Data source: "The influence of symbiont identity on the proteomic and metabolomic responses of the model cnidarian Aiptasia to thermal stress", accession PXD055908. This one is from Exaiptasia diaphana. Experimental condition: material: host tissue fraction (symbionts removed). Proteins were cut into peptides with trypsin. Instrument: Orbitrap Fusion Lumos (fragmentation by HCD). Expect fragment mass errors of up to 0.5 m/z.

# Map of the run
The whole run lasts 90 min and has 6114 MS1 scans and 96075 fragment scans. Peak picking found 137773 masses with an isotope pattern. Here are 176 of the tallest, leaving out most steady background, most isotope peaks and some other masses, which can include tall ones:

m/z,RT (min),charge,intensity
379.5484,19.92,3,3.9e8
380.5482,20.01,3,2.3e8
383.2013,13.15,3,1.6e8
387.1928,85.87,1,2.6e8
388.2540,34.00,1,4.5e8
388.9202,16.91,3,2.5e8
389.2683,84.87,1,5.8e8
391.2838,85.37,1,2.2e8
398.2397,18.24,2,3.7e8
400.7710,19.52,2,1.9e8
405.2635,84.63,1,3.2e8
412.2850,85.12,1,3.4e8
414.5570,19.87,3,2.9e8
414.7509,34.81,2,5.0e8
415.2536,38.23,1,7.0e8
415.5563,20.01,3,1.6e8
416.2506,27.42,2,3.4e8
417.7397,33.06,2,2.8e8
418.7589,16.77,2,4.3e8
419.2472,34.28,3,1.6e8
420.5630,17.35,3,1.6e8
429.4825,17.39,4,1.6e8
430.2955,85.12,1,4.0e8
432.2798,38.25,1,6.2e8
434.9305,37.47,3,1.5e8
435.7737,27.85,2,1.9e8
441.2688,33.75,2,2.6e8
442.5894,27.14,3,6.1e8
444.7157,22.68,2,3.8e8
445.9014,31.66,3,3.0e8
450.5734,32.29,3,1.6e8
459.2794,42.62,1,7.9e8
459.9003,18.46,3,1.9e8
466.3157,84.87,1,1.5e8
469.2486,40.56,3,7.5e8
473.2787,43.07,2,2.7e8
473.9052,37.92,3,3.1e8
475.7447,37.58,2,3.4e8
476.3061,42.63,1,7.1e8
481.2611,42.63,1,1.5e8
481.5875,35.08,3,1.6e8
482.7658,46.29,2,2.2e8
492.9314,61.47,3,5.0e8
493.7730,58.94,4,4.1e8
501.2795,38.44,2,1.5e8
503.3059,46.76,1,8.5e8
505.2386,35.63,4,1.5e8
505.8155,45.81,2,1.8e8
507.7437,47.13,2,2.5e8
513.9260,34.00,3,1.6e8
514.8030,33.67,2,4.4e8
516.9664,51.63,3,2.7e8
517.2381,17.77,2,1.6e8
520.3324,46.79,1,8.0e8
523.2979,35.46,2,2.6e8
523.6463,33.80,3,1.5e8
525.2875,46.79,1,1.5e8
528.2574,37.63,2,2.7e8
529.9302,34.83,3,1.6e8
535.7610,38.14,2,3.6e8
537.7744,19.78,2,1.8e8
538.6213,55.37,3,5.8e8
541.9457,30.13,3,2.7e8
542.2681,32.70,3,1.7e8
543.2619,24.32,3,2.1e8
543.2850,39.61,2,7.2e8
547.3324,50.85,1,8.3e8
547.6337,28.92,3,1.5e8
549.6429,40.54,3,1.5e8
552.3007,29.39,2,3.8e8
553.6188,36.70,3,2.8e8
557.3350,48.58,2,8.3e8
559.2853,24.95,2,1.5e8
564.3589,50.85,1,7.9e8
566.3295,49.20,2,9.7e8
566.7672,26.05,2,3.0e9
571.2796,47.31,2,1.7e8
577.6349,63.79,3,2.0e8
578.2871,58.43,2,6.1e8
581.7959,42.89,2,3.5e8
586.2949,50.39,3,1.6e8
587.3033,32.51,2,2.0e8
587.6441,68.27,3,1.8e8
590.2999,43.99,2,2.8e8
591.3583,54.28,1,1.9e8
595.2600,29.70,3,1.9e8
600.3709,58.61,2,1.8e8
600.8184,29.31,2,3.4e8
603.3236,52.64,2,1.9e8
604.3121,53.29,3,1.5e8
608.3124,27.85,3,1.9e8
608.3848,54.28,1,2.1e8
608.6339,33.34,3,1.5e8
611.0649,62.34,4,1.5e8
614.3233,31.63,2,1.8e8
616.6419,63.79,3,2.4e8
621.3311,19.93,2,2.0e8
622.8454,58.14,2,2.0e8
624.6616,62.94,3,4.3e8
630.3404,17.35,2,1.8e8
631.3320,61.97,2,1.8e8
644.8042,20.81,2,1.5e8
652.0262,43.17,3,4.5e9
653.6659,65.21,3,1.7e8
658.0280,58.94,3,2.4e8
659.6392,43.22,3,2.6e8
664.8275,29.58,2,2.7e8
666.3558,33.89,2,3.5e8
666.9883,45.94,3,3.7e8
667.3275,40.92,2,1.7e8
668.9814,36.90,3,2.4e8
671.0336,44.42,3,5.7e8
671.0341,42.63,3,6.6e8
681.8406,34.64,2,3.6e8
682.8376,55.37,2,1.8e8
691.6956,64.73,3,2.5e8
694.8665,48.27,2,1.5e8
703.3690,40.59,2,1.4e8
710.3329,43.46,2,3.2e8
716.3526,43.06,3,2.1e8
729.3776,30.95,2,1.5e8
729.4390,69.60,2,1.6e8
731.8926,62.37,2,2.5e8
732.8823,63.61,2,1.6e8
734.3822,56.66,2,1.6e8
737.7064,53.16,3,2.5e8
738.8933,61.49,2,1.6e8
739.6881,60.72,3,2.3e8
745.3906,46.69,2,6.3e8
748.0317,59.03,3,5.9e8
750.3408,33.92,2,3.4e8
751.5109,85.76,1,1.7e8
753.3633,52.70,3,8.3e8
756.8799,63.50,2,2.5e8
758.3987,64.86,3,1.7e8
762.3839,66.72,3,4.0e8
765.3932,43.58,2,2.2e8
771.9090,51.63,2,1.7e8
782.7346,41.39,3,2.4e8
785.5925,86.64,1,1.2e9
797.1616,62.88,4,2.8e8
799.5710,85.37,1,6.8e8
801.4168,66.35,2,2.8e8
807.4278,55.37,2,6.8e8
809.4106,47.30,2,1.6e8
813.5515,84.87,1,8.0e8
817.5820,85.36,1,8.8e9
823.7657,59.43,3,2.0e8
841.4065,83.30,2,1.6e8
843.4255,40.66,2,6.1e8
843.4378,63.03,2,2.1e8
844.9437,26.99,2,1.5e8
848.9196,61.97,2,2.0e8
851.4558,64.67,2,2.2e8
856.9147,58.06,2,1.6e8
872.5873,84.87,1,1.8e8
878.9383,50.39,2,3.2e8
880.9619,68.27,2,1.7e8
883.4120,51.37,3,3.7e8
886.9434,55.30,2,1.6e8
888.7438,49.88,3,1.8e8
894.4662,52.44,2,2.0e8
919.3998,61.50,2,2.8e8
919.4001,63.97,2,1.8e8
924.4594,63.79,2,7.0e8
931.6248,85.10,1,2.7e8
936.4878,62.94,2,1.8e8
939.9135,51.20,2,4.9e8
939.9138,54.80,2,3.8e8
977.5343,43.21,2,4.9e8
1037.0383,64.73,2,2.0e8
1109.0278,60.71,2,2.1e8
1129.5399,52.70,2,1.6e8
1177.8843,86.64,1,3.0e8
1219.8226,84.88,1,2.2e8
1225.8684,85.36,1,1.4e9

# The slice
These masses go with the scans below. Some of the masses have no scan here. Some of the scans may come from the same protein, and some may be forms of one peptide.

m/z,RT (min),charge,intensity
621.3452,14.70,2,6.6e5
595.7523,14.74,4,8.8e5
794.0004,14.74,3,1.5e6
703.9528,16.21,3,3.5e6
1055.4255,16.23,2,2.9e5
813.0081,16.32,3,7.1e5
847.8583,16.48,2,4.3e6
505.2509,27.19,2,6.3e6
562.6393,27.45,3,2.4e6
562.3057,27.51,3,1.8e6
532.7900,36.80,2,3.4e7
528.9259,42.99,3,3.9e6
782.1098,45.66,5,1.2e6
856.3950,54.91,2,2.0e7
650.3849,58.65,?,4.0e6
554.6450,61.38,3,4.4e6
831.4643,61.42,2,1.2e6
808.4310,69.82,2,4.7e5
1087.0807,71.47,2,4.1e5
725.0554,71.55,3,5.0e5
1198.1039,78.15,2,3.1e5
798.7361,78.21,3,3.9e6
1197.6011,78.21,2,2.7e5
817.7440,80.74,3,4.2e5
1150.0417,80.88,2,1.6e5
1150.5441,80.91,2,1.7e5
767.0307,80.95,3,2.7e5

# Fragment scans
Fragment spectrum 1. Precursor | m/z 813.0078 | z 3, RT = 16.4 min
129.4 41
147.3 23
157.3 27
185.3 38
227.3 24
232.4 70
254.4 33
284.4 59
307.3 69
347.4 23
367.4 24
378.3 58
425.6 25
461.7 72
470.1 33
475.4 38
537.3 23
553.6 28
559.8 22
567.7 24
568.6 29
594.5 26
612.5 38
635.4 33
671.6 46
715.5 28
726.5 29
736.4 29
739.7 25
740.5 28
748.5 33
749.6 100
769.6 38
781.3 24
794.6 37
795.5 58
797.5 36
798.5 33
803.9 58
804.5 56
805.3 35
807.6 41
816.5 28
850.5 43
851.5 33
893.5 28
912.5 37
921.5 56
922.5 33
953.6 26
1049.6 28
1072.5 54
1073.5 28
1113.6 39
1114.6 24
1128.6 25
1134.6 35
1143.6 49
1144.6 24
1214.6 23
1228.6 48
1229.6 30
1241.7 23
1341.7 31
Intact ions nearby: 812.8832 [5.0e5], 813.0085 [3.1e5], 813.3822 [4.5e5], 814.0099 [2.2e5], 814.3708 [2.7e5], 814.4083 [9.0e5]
Shortlist:
1. [Carbamidomethyl]-NRFC[Carbamidomethyl]TNAQSSAAC[Carbamidomethyl]DANHQDGR	0.60
Protein: Metalloendopeptidase (A0A913X2K2), if the peptide is right
Ion assignments:
y2: 232.4
y3: 347.4
y6: 726.5
y7: 797.5
y8: 912.5
y9: 1072.5
y10: 1143.6
y11: 1214.6
y15^2: 794.6
b4: 635.4
b5: 736.4
b6: 850.5
b7: 921.5
b8: 1049.6
y1-H2O: 157.3
y4 or b3: 475.4
y5 or b10^2: 612.5
b7 isotope: 922.5
y9 isotope: 1073.5
y10 isotope: 1144.6

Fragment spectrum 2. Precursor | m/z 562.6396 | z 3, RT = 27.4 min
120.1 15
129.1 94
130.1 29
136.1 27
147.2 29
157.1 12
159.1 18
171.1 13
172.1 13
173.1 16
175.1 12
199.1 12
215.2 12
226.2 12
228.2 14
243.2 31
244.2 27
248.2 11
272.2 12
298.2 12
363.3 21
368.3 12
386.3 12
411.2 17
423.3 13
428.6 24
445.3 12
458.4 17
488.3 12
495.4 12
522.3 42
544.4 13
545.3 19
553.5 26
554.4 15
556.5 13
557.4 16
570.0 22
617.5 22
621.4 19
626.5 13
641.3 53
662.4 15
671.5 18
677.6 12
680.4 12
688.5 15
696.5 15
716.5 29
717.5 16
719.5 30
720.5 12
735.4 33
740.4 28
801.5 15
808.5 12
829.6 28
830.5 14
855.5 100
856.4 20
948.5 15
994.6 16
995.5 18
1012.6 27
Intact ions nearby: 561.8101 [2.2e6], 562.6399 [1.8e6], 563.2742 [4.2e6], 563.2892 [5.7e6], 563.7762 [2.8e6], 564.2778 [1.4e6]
Shortlist:
1. RTVPYVLHGDLASEK at M+1	0.99
Protein: Metalloendopeptidase (A0A913X2K2)
Ion assignments:
y1: 147.2
y3: 363.3
y6: 662.4
y7: 719.5
b5: 617.5
b6: 716.5
b7: 829.6
b10^2: 570.0
b11^2: 626.5
b13-H2O^2: 696.5
a1 or y1-H2O: 129.1
prec-H2O^3: 556.5
immonium Y: 136.1
b6 isotope: 717.5
y7 isotope: 720.5
b7 isotope: 830.5

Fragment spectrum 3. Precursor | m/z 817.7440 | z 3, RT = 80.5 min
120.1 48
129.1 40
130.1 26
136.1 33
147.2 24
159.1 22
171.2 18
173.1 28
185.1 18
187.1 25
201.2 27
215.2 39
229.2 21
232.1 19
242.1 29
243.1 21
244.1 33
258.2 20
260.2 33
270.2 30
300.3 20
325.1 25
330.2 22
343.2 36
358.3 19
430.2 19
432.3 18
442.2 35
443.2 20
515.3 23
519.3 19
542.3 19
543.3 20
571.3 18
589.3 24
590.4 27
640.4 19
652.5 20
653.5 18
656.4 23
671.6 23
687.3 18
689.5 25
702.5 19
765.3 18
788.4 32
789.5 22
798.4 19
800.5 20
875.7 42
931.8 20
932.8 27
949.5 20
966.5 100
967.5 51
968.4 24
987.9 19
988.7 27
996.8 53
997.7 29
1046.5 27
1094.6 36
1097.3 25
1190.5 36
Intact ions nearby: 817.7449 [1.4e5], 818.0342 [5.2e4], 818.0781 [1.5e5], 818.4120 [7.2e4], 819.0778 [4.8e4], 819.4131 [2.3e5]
Shortlist:
1. [Carbamidomethyl]-DSTVEILWENIKPAFENNFK	0.85
Protein: Metalloendopeptidase (A0A913X2K2)
Ion assignments:
y1: 147.2
y6: 798.4
y8: 966.5
y9: 1094.6
y14^2: 875.7
y16^2: 996.8
y17^2: 1046.5
b1: 173.1
b2: 260.2
b5: 589.3
b6: 702.5
y1-H2O: 129.1
y8-NH3: 949.5
b2-H2O: 242.1
b3-H2O: 343.2
b4-H2O: 442.2
b5-H2O: 571.3
a2: 232.1
a4: 432.3
immonium F: 120.1
immonium W: 159.1
y8 isotope: 967.5

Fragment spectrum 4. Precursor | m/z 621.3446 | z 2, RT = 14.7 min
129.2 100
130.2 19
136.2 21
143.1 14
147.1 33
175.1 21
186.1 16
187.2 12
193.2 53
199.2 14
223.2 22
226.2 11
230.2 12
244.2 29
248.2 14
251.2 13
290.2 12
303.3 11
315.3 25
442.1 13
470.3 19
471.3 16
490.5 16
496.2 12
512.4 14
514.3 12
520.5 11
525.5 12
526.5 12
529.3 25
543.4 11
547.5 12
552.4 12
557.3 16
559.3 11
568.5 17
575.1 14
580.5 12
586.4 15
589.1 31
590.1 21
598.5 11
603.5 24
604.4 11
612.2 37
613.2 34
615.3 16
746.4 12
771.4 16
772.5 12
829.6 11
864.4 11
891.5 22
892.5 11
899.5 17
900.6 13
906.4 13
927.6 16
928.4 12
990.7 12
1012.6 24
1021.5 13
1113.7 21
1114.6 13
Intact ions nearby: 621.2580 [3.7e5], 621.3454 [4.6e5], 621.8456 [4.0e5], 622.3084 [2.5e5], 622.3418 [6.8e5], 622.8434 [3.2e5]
Shortlist:
1. KTIQDINNPAK	0.99
Protein: Metalloendopeptidase (A0A913X2K2)
Ion assignments:
y1: 147.1
y5: 543.4
y7: 771.4
y8: 899.5
y9: 1012.6
y10: 1113.7
y10^2: 557.3
b2: 230.2
b5: 586.4
b8: 927.6
y1-H2O: 129.2
a3 or y3: 315.3
prec-H2O^2: 612.2
b8 isotope: 928.4
y10 isotope: 1114.6

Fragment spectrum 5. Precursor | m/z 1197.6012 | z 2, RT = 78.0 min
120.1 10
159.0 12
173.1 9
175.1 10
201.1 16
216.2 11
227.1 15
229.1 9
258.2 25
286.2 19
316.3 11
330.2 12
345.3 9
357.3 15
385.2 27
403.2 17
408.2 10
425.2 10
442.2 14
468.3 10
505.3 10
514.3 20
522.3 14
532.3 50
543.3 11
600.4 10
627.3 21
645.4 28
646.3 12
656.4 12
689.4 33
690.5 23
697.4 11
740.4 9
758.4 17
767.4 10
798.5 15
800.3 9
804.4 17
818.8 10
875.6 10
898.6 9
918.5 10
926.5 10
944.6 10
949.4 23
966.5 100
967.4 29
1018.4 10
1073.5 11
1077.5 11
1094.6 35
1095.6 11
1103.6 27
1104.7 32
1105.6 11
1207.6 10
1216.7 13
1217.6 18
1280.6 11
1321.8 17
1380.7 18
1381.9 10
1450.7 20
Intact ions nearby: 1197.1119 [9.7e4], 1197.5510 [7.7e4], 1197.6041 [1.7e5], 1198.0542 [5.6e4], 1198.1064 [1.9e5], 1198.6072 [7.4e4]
Relative to scan 3, this peptide measures about 57.02 Da lighter. Shared peaks include that scan's y6, y8, y9 and y14^2. Moved by the same mass: that scan's b5 to 532.3, b6 to 645.4.
Shortlist:
1. DSTVEILWENIKPAFENNFK	0.99
Protein: Metalloendopeptidase (A0A913X2K2)
Ion assignments:
y3: 408.2
y4: 522.3
y6: 798.5
y8: 966.5
y9: 1094.6
y10: 1207.6
y11: 1321.8
y12: 1450.7
y14^2: 875.6
b4: 403.2
b5: 532.3
b6: 645.4
b7: 758.4
b8: 944.6
b9: 1073.5
y4-NH3: 505.3
y8-NH3: 949.4
y9-NH3: 1077.5
b3-H2O: 286.2
b4-H2O: 385.2
b5-H2O: 514.3
b6-H2O: 627.3
b7-H2O: 740.4
b8-H2O: 926.5
a2: 175.1
immonium F: 120.1
immonium W: 159.0
b6 isotope: 646.3
y8 isotope: 967.4
y9 isotope: 1095.6

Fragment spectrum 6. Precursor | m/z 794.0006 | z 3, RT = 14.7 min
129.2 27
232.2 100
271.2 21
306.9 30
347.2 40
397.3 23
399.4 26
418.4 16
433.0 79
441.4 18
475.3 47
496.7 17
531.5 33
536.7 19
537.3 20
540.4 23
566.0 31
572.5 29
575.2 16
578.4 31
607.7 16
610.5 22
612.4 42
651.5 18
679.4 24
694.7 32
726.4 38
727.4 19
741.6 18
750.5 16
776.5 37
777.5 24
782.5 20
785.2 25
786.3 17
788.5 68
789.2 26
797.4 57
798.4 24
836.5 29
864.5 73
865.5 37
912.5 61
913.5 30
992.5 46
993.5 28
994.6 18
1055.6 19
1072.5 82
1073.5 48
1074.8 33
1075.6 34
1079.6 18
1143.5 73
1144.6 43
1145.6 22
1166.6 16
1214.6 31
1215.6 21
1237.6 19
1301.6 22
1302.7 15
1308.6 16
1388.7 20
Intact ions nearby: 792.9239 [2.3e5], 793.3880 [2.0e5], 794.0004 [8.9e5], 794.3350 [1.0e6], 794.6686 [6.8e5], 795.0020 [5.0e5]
Shortlist:
1. NRFC[Carbamidomethyl]TNAQSSAAC[Carbamidomethyl]DANHQDGR	0.99
Protein: Metalloendopeptidase (A0A913X2K2)
Ion assignments:
y2: 232.2
y3: 347.2
y4: 475.3
y5: 612.4
y5^2: 306.9
y6: 726.4
y7: 797.4
y7^2: 399.4
y8: 912.5
y9: 1072.5
y10: 1143.5
y10^2: 572.5
y11: 1214.6
y11^2: 607.7
y12: 1301.6
y12^2: 651.5
y13: 1388.7
y13^2: 694.7
b2: 271.2
b3: 418.4
b4: 578.4
b5: 679.4
b6^2: 397.3
b7: 864.5
b7^2: 433.0
b8: 992.5
b8^2: 496.7
b9: 1079.6
b9^2: 540.4
b10: 1166.6
b11: 1237.6
b12: 1308.6
b11-H2O^2: 610.5
a7: 836.5
y19^2 or y9-NH3: 1055.6
prec-H2O^3: 788.5
y6 isotope: 727.4
y7 isotope: 798.4
b7 isotope: 865.5
y8 isotope: 913.5
b8 isotope: 993.5
y9 isotope: 1073.5
y10 isotope: 1144.6
y11 isotope: 1215.6
y12 isotope: 1302.7

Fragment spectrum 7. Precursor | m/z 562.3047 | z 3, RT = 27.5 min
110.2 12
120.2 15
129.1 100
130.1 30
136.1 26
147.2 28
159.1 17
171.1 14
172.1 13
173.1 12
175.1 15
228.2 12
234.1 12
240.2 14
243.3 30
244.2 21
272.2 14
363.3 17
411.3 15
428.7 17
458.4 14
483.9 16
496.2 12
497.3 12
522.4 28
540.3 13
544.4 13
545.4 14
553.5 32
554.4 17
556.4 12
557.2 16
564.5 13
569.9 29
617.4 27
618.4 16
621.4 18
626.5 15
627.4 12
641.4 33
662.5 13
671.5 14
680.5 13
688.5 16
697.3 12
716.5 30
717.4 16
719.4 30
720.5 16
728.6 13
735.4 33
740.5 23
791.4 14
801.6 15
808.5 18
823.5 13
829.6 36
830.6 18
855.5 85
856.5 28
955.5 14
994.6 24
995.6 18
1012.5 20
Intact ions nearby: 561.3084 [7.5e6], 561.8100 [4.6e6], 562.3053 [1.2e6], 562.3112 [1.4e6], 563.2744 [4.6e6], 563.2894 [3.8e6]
Shortlist:
1. RTVPYVLHGDLASEK	0.99
Protein: Metalloendopeptidase (A0A913X2K2)
Ion assignments:
y1: 147.2
y3: 363.3
y6: 662.5
y7: 719.4
y8^2: 428.7
b5: 617.4
b6: 716.5
b7: 829.6
b8^2: 483.9
b10^2: 569.9
b11^2: 626.5
b2-H2O: 240.2
a1 or y1-H2O: 129.1
prec-H2O^3: 556.4
immonium H: 110.2
immonium Y: 136.1
b6 isotope: 717.4
y7 isotope: 720.5
b7 isotope: 830.6

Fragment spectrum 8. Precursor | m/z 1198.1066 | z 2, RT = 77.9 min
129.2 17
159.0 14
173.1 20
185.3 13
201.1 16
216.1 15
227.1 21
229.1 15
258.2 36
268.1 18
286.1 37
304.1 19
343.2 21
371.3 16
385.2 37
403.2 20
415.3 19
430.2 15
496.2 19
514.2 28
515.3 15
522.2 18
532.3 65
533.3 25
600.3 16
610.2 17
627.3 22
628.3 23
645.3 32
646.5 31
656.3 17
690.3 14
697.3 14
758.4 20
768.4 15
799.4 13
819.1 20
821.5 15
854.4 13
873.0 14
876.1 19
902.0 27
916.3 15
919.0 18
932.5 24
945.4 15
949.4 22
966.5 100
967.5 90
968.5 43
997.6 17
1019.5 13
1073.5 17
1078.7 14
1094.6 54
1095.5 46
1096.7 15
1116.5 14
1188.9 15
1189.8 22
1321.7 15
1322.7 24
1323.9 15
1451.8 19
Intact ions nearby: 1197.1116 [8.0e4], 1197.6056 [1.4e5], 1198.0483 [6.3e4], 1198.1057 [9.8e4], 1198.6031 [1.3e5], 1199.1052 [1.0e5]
Shortlist:
1. DSTVEILWENIKPAFENNFK at M+1	0.75
2. DSTVEILWEN[Deamidated]IKPAFENNFK	0.20
Protein: Metalloendopeptidase (A0A913X2K2)
Ion assignments for the leading candidate:
y4: 522.2
y8: 966.5
y9: 1094.6
y11: 1321.7
y13^2: 819.1
b3: 304.1
b4: 403.2
b5: 532.3
b6: 645.3
b7: 758.4
b9: 1073.5
y1-H2O: 129.2
y8-NH3: 949.4
b3-H2O: 286.1
b4-H2O: 385.2
b5-H2O: 514.2
b6-H2O: 627.3
prec-H2O^2: 1188.9
immonium W: 159.0
b5 isotope: 533.3
y9 isotope: 1095.5

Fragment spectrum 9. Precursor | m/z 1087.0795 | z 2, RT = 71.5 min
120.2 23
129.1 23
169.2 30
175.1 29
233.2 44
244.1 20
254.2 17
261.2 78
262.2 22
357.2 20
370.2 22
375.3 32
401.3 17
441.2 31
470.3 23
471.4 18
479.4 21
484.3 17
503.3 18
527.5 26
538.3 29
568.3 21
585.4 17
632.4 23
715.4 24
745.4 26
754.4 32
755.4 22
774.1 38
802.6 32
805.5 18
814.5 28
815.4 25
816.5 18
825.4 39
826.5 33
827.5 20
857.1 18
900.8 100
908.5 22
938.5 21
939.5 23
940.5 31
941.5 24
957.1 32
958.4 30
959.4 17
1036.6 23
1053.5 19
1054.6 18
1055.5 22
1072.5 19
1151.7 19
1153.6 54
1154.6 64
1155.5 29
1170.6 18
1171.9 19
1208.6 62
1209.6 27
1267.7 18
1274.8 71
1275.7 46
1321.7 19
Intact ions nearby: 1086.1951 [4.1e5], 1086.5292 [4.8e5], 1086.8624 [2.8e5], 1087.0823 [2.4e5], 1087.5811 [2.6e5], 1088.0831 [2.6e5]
Shortlist:
1. LFIPVGPQLGDQYLEQIDK	0.99
Protein: Protein-L-isoaspartate(D-aspartate) O-methyltransferase (A0A913XTX1)
Ion assignments:
y3: 375.3
y4: 503.3
y5: 632.4
y6: 745.4
y7: 908.5
y8: 1036.6
y9: 1151.7
y10: 1208.6
y11: 1321.7
y13^2: 774.1
y14^2: 802.6
y16^2: 900.8
y17^2: 957.1
b2: 261.2
y1-H2O: 129.1
a2: 233.2
y2-H2O or b2-NH3: 244.1
y3-H2O or b3-NH3: 357.2
immonium F: 120.2
y10 isotope: 1209.6

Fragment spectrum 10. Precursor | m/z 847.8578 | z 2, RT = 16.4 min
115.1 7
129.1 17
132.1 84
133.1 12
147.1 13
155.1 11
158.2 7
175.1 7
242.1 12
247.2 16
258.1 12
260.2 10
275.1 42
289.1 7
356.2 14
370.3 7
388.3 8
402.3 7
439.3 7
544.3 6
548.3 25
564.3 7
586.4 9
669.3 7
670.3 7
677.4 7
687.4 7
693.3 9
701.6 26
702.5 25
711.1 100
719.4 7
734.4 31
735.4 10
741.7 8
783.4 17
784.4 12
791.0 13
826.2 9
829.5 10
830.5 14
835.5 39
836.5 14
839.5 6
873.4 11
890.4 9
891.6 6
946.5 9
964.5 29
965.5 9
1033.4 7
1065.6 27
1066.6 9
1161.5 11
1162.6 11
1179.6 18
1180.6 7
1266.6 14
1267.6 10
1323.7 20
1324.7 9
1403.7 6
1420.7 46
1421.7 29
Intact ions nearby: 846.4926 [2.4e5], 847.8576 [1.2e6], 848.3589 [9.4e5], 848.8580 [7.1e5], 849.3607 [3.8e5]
Shortlist:
1. NC[Carbamidomethyl]PGSNTETGEC[Carbamidomethyl]QLK	0.99
Protein: Metalloendopeptidase (A0A913X2K2)
Ion assignments:
y1: 147.1
y2: 260.2
y3: 388.3
y4: 548.3
y5: 677.4
y6: 734.4
y7: 835.5
y8: 964.5
y9: 1065.6
y10: 1179.6
y11: 1266.6
y12: 1323.7
y13: 1420.7
y13^2: 711.1
y14^2: 791.0
b2: 275.1
y1-H2O: 129.1
y3-H2O: 370.3
y8-H2O: 946.5
y10-H2O: 1161.5
y13-NH3: 1403.7
b2-NH3: 258.1
a2: 247.2
y6 isotope: 735.4
y7 isotope: 836.5
y8 isotope: 965.5
y9 isotope: 1066.6
y10 isotope: 1180.6
y11 isotope: 1267.6
y12 isotope: 1324.7
y13 isotope: 1421.7

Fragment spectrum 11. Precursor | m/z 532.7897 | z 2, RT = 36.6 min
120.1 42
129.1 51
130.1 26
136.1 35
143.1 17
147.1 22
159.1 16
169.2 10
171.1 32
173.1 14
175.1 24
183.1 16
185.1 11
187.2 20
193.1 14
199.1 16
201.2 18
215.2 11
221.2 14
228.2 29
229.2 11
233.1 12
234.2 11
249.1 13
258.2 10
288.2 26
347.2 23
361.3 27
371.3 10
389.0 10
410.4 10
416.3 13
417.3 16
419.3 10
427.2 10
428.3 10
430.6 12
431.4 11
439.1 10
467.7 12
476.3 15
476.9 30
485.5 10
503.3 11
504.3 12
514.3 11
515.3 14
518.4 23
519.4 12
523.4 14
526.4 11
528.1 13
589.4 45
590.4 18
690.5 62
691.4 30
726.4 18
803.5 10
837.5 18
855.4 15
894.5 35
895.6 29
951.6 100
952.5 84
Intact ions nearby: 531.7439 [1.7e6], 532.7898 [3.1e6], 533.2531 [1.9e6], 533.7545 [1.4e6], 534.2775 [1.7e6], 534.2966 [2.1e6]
Shortlist:
1. IGGFTATELR	0.99
Protein: Metalloendopeptidase (A0A913X2K2)
Ion assignments:
y1: 175.1
y2: 288.2
y3: 417.3
y4: 518.4
y5: 589.4
y6: 690.5
y7: 837.5
y7^2: 419.3
y8: 894.5
y9: 951.6
b2: 171.1
b3: 228.2
b5: 476.3
a2: 143.1
a4: 347.2
immonium F: 120.1
y5 isotope: 590.4
y6 isotope: 691.4

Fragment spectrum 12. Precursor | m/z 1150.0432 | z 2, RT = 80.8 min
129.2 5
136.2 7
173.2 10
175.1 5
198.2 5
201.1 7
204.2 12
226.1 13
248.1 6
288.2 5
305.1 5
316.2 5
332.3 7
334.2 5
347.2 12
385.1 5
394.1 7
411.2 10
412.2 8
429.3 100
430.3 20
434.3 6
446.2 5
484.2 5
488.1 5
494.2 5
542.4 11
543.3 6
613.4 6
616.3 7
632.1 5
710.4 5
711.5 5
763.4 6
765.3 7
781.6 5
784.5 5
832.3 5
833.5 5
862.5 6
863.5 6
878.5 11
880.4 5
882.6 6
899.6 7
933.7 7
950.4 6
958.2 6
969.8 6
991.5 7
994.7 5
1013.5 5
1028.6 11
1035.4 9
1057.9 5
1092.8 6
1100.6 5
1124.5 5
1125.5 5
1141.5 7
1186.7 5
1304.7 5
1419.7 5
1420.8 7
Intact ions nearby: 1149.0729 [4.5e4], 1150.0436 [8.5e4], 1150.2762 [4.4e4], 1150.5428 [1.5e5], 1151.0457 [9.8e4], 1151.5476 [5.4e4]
Shortlist:
1. SLSC[Carbamidomethyl]GEFVDYLEDELLPQGK	0.99
Protein: PH domain-containing protein (A0A913Y3X7)
Ion assignments:
y2: 204.2
y3: 332.3
y4: 429.3
y5: 542.4
y7: 784.5
y8: 899.6
y9: 1028.6
y11: 1304.7
y12: 1419.7
y12^2: 710.4
b2: 201.1
b3: 288.2
b8: 880.4
y1-H2O: 129.2
y4-H2O: 411.2
y8-NH3: 882.6
b6-H2O: 616.3
b7-H2O: 763.4
b8-H2O: 862.5
a2: 173.2
immonium Y: 136.2

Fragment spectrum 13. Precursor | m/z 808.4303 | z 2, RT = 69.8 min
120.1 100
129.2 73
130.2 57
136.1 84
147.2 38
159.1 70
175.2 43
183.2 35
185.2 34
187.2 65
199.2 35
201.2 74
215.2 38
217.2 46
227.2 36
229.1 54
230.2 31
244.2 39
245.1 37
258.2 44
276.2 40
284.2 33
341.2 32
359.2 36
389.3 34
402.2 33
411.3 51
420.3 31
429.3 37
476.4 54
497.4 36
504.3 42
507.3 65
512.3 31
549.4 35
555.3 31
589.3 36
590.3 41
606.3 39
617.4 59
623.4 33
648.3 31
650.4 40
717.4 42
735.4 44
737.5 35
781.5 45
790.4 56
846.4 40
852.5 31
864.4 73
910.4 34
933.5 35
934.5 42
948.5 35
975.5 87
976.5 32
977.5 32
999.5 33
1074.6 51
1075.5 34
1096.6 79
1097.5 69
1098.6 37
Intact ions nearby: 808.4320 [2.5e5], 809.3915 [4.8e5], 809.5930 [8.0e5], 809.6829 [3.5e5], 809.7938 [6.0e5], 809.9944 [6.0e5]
Shortlist:
1. EDLAIERSLIAEEK	0.90
Protein: Uncharacterized protein (A0A913XF72)
Ion assignments:
y1: 147.2
y2: 276.2
y4: 476.4
y5: 589.3
y9: 1074.6
b4: 429.3
a2: 217.2
y9 isotope: 1075.5

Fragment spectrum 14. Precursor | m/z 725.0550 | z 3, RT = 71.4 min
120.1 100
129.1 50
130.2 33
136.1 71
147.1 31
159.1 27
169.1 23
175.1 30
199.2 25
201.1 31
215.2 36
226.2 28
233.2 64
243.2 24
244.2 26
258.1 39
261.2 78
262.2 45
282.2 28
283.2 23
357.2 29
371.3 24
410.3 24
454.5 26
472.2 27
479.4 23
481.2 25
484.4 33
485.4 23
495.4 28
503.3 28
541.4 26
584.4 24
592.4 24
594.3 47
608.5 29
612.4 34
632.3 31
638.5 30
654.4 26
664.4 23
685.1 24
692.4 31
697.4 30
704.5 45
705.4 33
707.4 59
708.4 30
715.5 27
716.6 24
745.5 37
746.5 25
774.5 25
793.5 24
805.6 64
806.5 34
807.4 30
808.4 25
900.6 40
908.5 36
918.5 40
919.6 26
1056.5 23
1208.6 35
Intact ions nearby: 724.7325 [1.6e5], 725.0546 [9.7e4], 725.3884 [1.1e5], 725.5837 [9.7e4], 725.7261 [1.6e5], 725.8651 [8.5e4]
Same neutral mass as scan 9, at another charge and at about the same time. The peaks in common include scan 9's b2, y4, y5, y6, y7, y10 and y16^2.
Shortlist:
1. LFIPVGPQLGDQYLEQIDK	0.99
Protein: Protein-L-isoaspartate(D-aspartate) O-methyltransferase (A0A913XTX1)
Ion assignments:
y1: 147.1
y2: 262.2
y4: 503.3
y5: 632.3
y6: 745.5
y7: 908.5
y10: 1208.6
y16^2: 900.6
b2: 261.2
y1-H2O: 129.1
y3-H2O: 357.2
y14-H2O^2: 793.5
b2-H2O: 243.2
a2: 233.2
immonium F: 120.1
immonium Y: 136.1

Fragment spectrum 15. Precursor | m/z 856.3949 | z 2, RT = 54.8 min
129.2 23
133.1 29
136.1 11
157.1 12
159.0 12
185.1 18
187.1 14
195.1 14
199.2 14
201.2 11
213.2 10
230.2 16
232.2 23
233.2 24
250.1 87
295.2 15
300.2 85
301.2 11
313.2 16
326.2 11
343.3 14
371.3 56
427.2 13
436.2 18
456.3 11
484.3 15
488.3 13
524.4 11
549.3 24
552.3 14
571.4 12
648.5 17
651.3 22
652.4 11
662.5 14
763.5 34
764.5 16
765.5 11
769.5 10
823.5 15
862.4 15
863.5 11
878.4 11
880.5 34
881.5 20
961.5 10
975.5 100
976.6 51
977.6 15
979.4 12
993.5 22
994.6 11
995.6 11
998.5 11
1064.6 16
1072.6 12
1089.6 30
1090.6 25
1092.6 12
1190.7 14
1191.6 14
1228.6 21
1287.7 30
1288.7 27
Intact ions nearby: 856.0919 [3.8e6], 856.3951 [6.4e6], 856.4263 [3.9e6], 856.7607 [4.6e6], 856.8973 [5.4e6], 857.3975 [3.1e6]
Shortlist:
1. ADLAIDDTKFTDGVC[Carbamidomethyl]A	0.99
Protein: Metalloendopeptidase (A0A913X2K2)
Ion assignments:
y2: 250.1
y7: 769.5
y9: 998.5
y11: 1228.6
y14^2: 763.5
b2: 187.1
b3: 300.2
b4: 371.3
b5: 484.3
b11: 1191.6
y2-H2O: 232.2
y8-NH3: 880.5
b10-H2O: 1072.6
a2: 159.0
a4: 343.3
a5: 456.3
a6: 571.4
y8-NH3 isotope: 881.5

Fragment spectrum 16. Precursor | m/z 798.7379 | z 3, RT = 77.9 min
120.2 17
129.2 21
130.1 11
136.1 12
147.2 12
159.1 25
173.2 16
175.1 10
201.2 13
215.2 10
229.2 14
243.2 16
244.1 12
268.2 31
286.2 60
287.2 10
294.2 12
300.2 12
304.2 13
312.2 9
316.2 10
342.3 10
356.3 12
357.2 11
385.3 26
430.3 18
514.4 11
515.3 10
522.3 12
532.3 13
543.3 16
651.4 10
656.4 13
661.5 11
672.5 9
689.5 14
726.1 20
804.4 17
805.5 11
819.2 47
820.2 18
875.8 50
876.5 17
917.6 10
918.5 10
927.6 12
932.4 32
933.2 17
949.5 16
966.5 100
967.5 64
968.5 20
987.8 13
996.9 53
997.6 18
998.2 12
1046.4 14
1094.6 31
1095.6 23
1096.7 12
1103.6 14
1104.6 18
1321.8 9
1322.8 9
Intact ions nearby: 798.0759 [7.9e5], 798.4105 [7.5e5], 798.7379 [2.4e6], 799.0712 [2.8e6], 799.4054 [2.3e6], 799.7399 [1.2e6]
The same neutral mass as scan 5, at another charge and at about the same time. The peaks in common include that scan's b5, y4, y8, y9, y11 and y14^2.
Shortlist:
1. DSTVEILWENIKPAFENNFK	0.99
Protein: Metalloendopeptidase (A0A913X2K2)
Ion assignments:
y1: 147.2
y2: 294.2
y4: 522.3
y5: 651.4
y8: 966.5
y9: 1094.6
y11: 1321.8
y11^2: 661.5
y12^2: 726.1
y13^2: 819.2
y14^2: 875.8
y15^2: 932.4
y16^2: 996.9
y17^2: 1046.4
b3: 304.2
b5: 532.3
y8-NH3: 949.5
b3-H2O: 286.2
b4-H2O: 385.3
a2: 175.1
immonium F: 120.2
immonium W: 159.1
y8 isotope: 967.5
y9 isotope: 1095.6
y11 isotope: 1322.8

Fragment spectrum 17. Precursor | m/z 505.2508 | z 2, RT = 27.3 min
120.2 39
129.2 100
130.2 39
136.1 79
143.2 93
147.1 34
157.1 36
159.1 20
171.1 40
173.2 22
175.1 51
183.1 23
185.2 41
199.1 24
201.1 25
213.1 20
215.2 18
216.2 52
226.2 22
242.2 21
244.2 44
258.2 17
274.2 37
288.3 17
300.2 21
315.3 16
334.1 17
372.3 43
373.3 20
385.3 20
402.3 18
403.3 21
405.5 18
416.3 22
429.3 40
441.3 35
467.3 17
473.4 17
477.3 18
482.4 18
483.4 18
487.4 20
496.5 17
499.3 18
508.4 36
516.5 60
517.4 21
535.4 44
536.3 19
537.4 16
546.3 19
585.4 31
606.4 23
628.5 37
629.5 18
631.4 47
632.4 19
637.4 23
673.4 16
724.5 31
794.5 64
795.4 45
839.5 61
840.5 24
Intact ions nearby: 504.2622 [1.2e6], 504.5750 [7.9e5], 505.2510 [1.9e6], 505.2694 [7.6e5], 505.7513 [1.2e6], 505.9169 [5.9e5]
Shortlist:
1. TNYDLEVR	0.99
Protein: PH domain-containing protein (A0A913Y3X7)
Ion assignments:
y1: 175.1
y2: 274.2
y3: 403.3
y4: 516.5
y5: 631.4
y6: 794.5
b2: 216.2
y1-H2O: 157.1
y3-H2O: 385.3
y4-NH3: 499.3
b2-NH3: 199.1
b4-NH3: 477.3
prec-H2O^2: 496.5
immonium Y: 136.1
y4 isotope: 517.4
y5 isotope: 632.4

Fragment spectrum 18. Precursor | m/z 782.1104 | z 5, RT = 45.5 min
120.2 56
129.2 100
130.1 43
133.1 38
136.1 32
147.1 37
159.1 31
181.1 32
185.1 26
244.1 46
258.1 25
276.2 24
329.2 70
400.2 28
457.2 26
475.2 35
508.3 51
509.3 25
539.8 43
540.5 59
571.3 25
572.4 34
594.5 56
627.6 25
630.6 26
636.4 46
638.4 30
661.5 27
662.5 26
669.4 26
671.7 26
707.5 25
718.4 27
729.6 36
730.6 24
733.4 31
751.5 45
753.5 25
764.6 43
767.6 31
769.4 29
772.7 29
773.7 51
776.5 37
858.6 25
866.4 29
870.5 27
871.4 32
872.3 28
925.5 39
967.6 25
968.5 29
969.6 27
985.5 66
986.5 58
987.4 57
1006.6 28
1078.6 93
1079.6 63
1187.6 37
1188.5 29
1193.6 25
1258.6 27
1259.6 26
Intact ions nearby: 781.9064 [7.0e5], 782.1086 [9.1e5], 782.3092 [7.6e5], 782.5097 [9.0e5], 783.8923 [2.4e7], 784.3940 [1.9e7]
Shortlist:
1. EC[Carbamidomethyl]GAGPC[Carbamidomethyl]DC[Carbamidomethyl]GFDDNDHKFC[Carbamidomethyl]GWVQDPDDDKPTYK at M+1	0.90
Protein: Metalloendopeptidase (A0A913X2K2)
Ion assignments:
y1: 147.1
y4: 508.3
y5: 636.4
y6: 751.5
y7: 866.4
y9: 1078.6
y9^2: 539.8
y10: 1193.6
y11^2: 661.5
y30^3: 1187.6
b5: 475.2
b6: 572.4
b17^2: 968.5
b20^3: 767.6
y1-H2O: 129.2
b3-H2O: 329.2
b4-H2O: 400.2
b5-H2O: 457.2
immonium F: 120.2
immonium Y: 136.1
immonium W: 159.1
y9 isotope: 1079.6

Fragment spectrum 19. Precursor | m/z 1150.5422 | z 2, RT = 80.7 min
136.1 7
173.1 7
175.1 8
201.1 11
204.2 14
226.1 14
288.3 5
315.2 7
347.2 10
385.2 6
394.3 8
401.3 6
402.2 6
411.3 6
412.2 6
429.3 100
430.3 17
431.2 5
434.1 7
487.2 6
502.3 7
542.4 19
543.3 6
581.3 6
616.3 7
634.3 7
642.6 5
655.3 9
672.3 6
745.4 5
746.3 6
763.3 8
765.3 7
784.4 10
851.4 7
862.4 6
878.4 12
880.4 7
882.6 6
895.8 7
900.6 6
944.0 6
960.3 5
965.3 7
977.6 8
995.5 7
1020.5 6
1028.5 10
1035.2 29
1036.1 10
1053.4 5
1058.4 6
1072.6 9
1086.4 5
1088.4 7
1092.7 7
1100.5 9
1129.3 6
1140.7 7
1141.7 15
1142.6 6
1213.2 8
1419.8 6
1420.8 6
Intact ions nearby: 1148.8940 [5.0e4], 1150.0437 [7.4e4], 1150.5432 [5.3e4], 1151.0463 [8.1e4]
Shortlist:
1. SLSC[Carbamidomethyl]GEFVDYLEDELLPQGK at M+1	0.99
Protein: PH domain-containing protein (A0A913Y3X7)
Ion assignments:
y2: 204.2
y4: 429.3
y5: 542.4
y6: 655.3
y7: 784.4
y9: 1028.5
y12: 1419.8
b2: 201.1
b3: 288.3
b6: 634.3
b8: 880.4
b9: 995.5
y3-NH3: 315.2
y4-H2O: 411.3
y4-NH3: 412.2
b5-H2O: 487.2
b6-H2O: 616.3
b7-H2O: 763.3
b8-H2O: 862.4
a2: 173.1
immonium Y: 136.1
y4 isotope: 430.3
y5 isotope: 543.3
y12 isotope: 1420.8

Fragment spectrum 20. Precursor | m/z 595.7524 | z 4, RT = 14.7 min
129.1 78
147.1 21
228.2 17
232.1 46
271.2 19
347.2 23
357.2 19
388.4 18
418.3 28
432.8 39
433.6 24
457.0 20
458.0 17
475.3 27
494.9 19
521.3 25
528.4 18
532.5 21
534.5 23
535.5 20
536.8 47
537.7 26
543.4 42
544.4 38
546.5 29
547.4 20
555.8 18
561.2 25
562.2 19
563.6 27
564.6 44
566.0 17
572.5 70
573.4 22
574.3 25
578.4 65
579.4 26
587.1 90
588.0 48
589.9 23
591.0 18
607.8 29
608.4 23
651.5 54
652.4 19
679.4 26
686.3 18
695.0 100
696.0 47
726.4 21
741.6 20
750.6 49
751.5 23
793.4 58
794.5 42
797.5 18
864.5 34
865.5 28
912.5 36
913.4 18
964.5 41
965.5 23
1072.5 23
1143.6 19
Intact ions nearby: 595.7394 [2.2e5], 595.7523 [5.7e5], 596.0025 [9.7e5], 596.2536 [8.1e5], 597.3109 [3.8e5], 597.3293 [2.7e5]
The same neutral mass as scan 6, in a different charge state and at about the same time. The peaks in common include scan 6's y7, y8, y9, y10, y10^2, y11^2, y12^2 and y13^2.
Shortlist:
1. NRFC[Carbamidomethyl]TNAQSSAAC[Carbamidomethyl]DANHQDGR	0.99
Protein: Metalloendopeptidase (A0A913X2K2)
Ion assignments:
y2: 232.1
y3: 347.2
y4: 475.3
y6: 726.4
y7: 797.5
y8: 912.5
y8^2: 457.0
y9: 1072.5
y9^2: 536.8
y10: 1143.6
y10^2: 572.5
y11^2: 607.8
y12^2: 651.5
y13^2: 695.0
b2: 271.2
b3: 418.3
b4: 578.4
b5: 679.4
b6: 793.4
b7: 864.5
b7^2: 432.8
a8: 964.5
b4 isotope: 579.4
y8 isotope: 913.4

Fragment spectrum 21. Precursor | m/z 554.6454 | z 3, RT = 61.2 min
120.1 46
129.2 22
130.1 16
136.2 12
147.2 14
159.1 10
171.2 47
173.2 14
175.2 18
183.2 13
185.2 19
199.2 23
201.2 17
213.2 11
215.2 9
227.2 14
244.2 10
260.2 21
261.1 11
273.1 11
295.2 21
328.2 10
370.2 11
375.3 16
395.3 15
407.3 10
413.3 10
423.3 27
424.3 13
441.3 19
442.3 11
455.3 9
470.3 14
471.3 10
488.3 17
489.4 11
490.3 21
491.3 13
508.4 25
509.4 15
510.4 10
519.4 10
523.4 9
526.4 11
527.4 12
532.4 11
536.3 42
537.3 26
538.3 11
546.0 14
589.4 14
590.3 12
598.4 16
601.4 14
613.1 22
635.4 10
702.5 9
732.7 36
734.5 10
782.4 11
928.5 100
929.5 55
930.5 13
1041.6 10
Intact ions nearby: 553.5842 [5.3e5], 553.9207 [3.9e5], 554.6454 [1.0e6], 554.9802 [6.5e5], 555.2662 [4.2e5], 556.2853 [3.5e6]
Shortlist:
1. VVGIDHIPELVDLSR	0.99
Protein: Protein-L-isoaspartate(D-aspartate) O-methyltransferase (A0A913XTX1)
Ion assignments:
y1: 175.2
y3: 375.3
y4: 490.3
y5: 589.4
y5^2: 295.2
y6: 702.5
y8: 928.5
y9: 1041.6
y13^2: 732.7
b2: 199.2
b7: 734.5
b12-H2O^2: 635.4
a2: 171.2
b8-H2O^2 or y7-H2O^2: 407.3
y8 isotope: 929.5

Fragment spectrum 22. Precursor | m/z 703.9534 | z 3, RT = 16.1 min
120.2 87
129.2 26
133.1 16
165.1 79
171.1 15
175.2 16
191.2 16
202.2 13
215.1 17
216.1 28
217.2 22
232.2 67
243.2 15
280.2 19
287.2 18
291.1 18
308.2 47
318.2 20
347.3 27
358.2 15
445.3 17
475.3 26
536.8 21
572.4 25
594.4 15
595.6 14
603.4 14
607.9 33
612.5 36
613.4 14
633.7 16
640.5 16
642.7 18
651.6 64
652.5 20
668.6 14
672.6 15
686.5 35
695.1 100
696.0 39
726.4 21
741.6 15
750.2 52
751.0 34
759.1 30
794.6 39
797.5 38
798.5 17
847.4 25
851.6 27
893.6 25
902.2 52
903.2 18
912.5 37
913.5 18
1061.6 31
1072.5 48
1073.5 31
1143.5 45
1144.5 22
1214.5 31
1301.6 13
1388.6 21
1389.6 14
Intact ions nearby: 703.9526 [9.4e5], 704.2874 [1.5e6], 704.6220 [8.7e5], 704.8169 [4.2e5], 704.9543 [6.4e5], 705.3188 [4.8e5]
Relative to scan 6, the neutral mass is about 270.14 Da lighter. The peaks in common include that scan's y10, y10^2, y11, y11^2, y12, y12^2, y13 and y13^2. Shifted by that mass: that scan's b4 to 308.2 (b2 here).
Shortlist:
1. FC[Carbamidomethyl]TNAQSSAAC[Carbamidomethyl]DANHQDGR	0.99
Protein: Metalloendopeptidase (A0A913X2K2)
Ion assignments:
y1: 175.2
y2: 232.2
y3: 347.3
y4: 475.3
y5: 612.5
y6: 726.4
y7: 797.5
y8: 912.5
y9: 1072.5
y9^2: 536.8
y9^3: 358.2
y10: 1143.5
y10^2: 572.4
y11: 1214.5
y11^2: 607.9
y12: 1301.6
y12^2: 651.6
y13: 1388.6
y13^2: 695.1
y14^2: 759.1
y15^2: 794.6
y16^2: 851.6
y17^2: 902.2
b2: 308.2
b14^2: 750.2
y2-NH3: 215.1
a2: 280.2
b5 or y5-H2O: 594.4
immonium F: 120.2
y5 isotope: 613.4
y7 isotope: 798.5
y8 isotope: 913.5
y9 isotope: 1073.5
y10 isotope: 1144.5
y13 isotope: 1389.6

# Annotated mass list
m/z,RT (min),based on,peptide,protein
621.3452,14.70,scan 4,KTIQDINNPAK,Metalloendopeptidase (A0A913X2K2)
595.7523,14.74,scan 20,NRFC[Carbamidomethyl]TNAQSSAAC[Carbamidomethyl]DANHQDGR,Metalloendopeptidase (A0A913X2K2)
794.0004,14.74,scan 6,NRFC[Carbamidomethyl]TNAQSSAAC[Carbamidomethyl]DANHQDGR,Metalloendopeptidase (A0A913X2K2)
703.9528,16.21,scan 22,FC[Carbamidomethyl]TNAQSSAAC[Carbamidomethyl]DANHQDGR,Metalloendopeptidase (A0A913X2K2)
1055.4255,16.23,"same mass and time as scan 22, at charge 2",FC[Carbamidomethyl]TNAQSSAAC[Carbamidomethyl]DANHQDGR,Metalloendopeptidase (A0A913X2K2)
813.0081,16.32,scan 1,[Carbamidomethyl]-NRFC[Carbamidomethyl]TNAQSSAAC[Carbamidomethyl]DANHQDGR (uncertain),"Metalloendopeptidase (A0A913X2K2), if the peptide is right"
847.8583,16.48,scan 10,NC[Carbamidomethyl]PGSNTETGEC[Carbamidomethyl]QLK,Metalloendopeptidase (A0A913X2K2)
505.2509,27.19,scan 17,TNYDLEVR,PH domain-containing protein (A0A913Y3X7)
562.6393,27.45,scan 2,RTVPYVLHGDLASEK at M+1,Metalloendopeptidase (A0A913X2K2)
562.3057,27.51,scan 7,RTVPYVLHGDLASEK,Metalloendopeptidase (A0A913X2K2)
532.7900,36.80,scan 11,IGGFTATELR,Metalloendopeptidase (A0A913X2K2)
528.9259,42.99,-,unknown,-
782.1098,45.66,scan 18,EC[Carbamidomethyl]GAGPC[Carbamidomethyl]DC[Carbamidomethyl]GFDDNDHKFC[Carbamidomethyl]GWVQDPDDDKPTYK at M+1,Metalloendopeptidase (A0A913X2K2)
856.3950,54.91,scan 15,ADLAIDDTKFTDGVC[Carbamidomethyl]A,Metalloendopeptidase (A0A913X2K2)
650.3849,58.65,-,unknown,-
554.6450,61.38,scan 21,VVGIDHIPELVDLSR,Protein-L-isoaspartate(D-aspartate) O-methyltransferase (A0A913XTX1)
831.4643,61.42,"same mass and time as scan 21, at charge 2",VVGIDHIPELVDLSR,Protein-L-isoaspartate(D-aspartate) O-methyltransferase (A0A913XTX1)
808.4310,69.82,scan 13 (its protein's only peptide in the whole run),EDLAIERSLIAEEK,Uncharacterized protein (A0A913XF72) (rests on one peptide)
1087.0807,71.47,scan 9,LFIPVGPQLGDQYLEQIDK,Protein-L-isoaspartate(D-aspartate) O-methyltransferase (A0A913XTX1)
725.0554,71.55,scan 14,LFIPVGPQLGDQYLEQIDK,Protein-L-isoaspartate(D-aspartate) O-methyltransferase (A0A913XTX1)
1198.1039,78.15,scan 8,DSTVEILWENIKPAFENNFK at M+1 (uncertain),Metalloendopeptidase (A0A913X2K2)
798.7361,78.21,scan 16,DSTVEILWENIKPAFENNFK,Metalloendopeptidase (A0A913X2K2)
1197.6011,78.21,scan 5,DSTVEILWENIKPAFENNFK,Metalloendopeptidase (A0A913X2K2)
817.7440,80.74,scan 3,[Carbamidomethyl]-DSTVEILWENIKPAFENNFK,Metalloendopeptidase (A0A913X2K2)
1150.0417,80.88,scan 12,SLSC[Carbamidomethyl]GEFVDYLEDELLPQGK,PH domain-containing protein (A0A913Y3X7)
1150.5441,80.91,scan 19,SLSC[Carbamidomethyl]GEFVDYLEDELLPQGK at M+1,PH domain-containing protein (A0A913Y3X7)
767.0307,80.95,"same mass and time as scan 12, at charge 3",SLSC[Carbamidomethyl]GEFVDYLEDELLPQGK,PH domain-containing protein (A0A913Y3X7)

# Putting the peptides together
- Scans 2, 3, 4, 5, 6, 7, 8, 10, 11, 15, 16, 18, 20 and 22: 9 peptides of Metalloendopeptidase (A0A913X2K2). These scans cover residues 106-120, 205-224, 256-266, 313-333, 388-435, 522-531 and 566-581 of its 581 residues. Scan 1 may belong here too.
- Scans 9, 14 and 21: 2 peptides of Protein-L-isoaspartate(D-aspartate) O-methyltransferase (A0A913XTX1). These scans cover residues 170-184 and 243-261 of its 289 residues.
- Scans 12, 17 and 19: 2 peptides of PH domain-containing protein (A0A913Y3X7). These scans cover residues 78-97 and 289-296 of its 739 residues.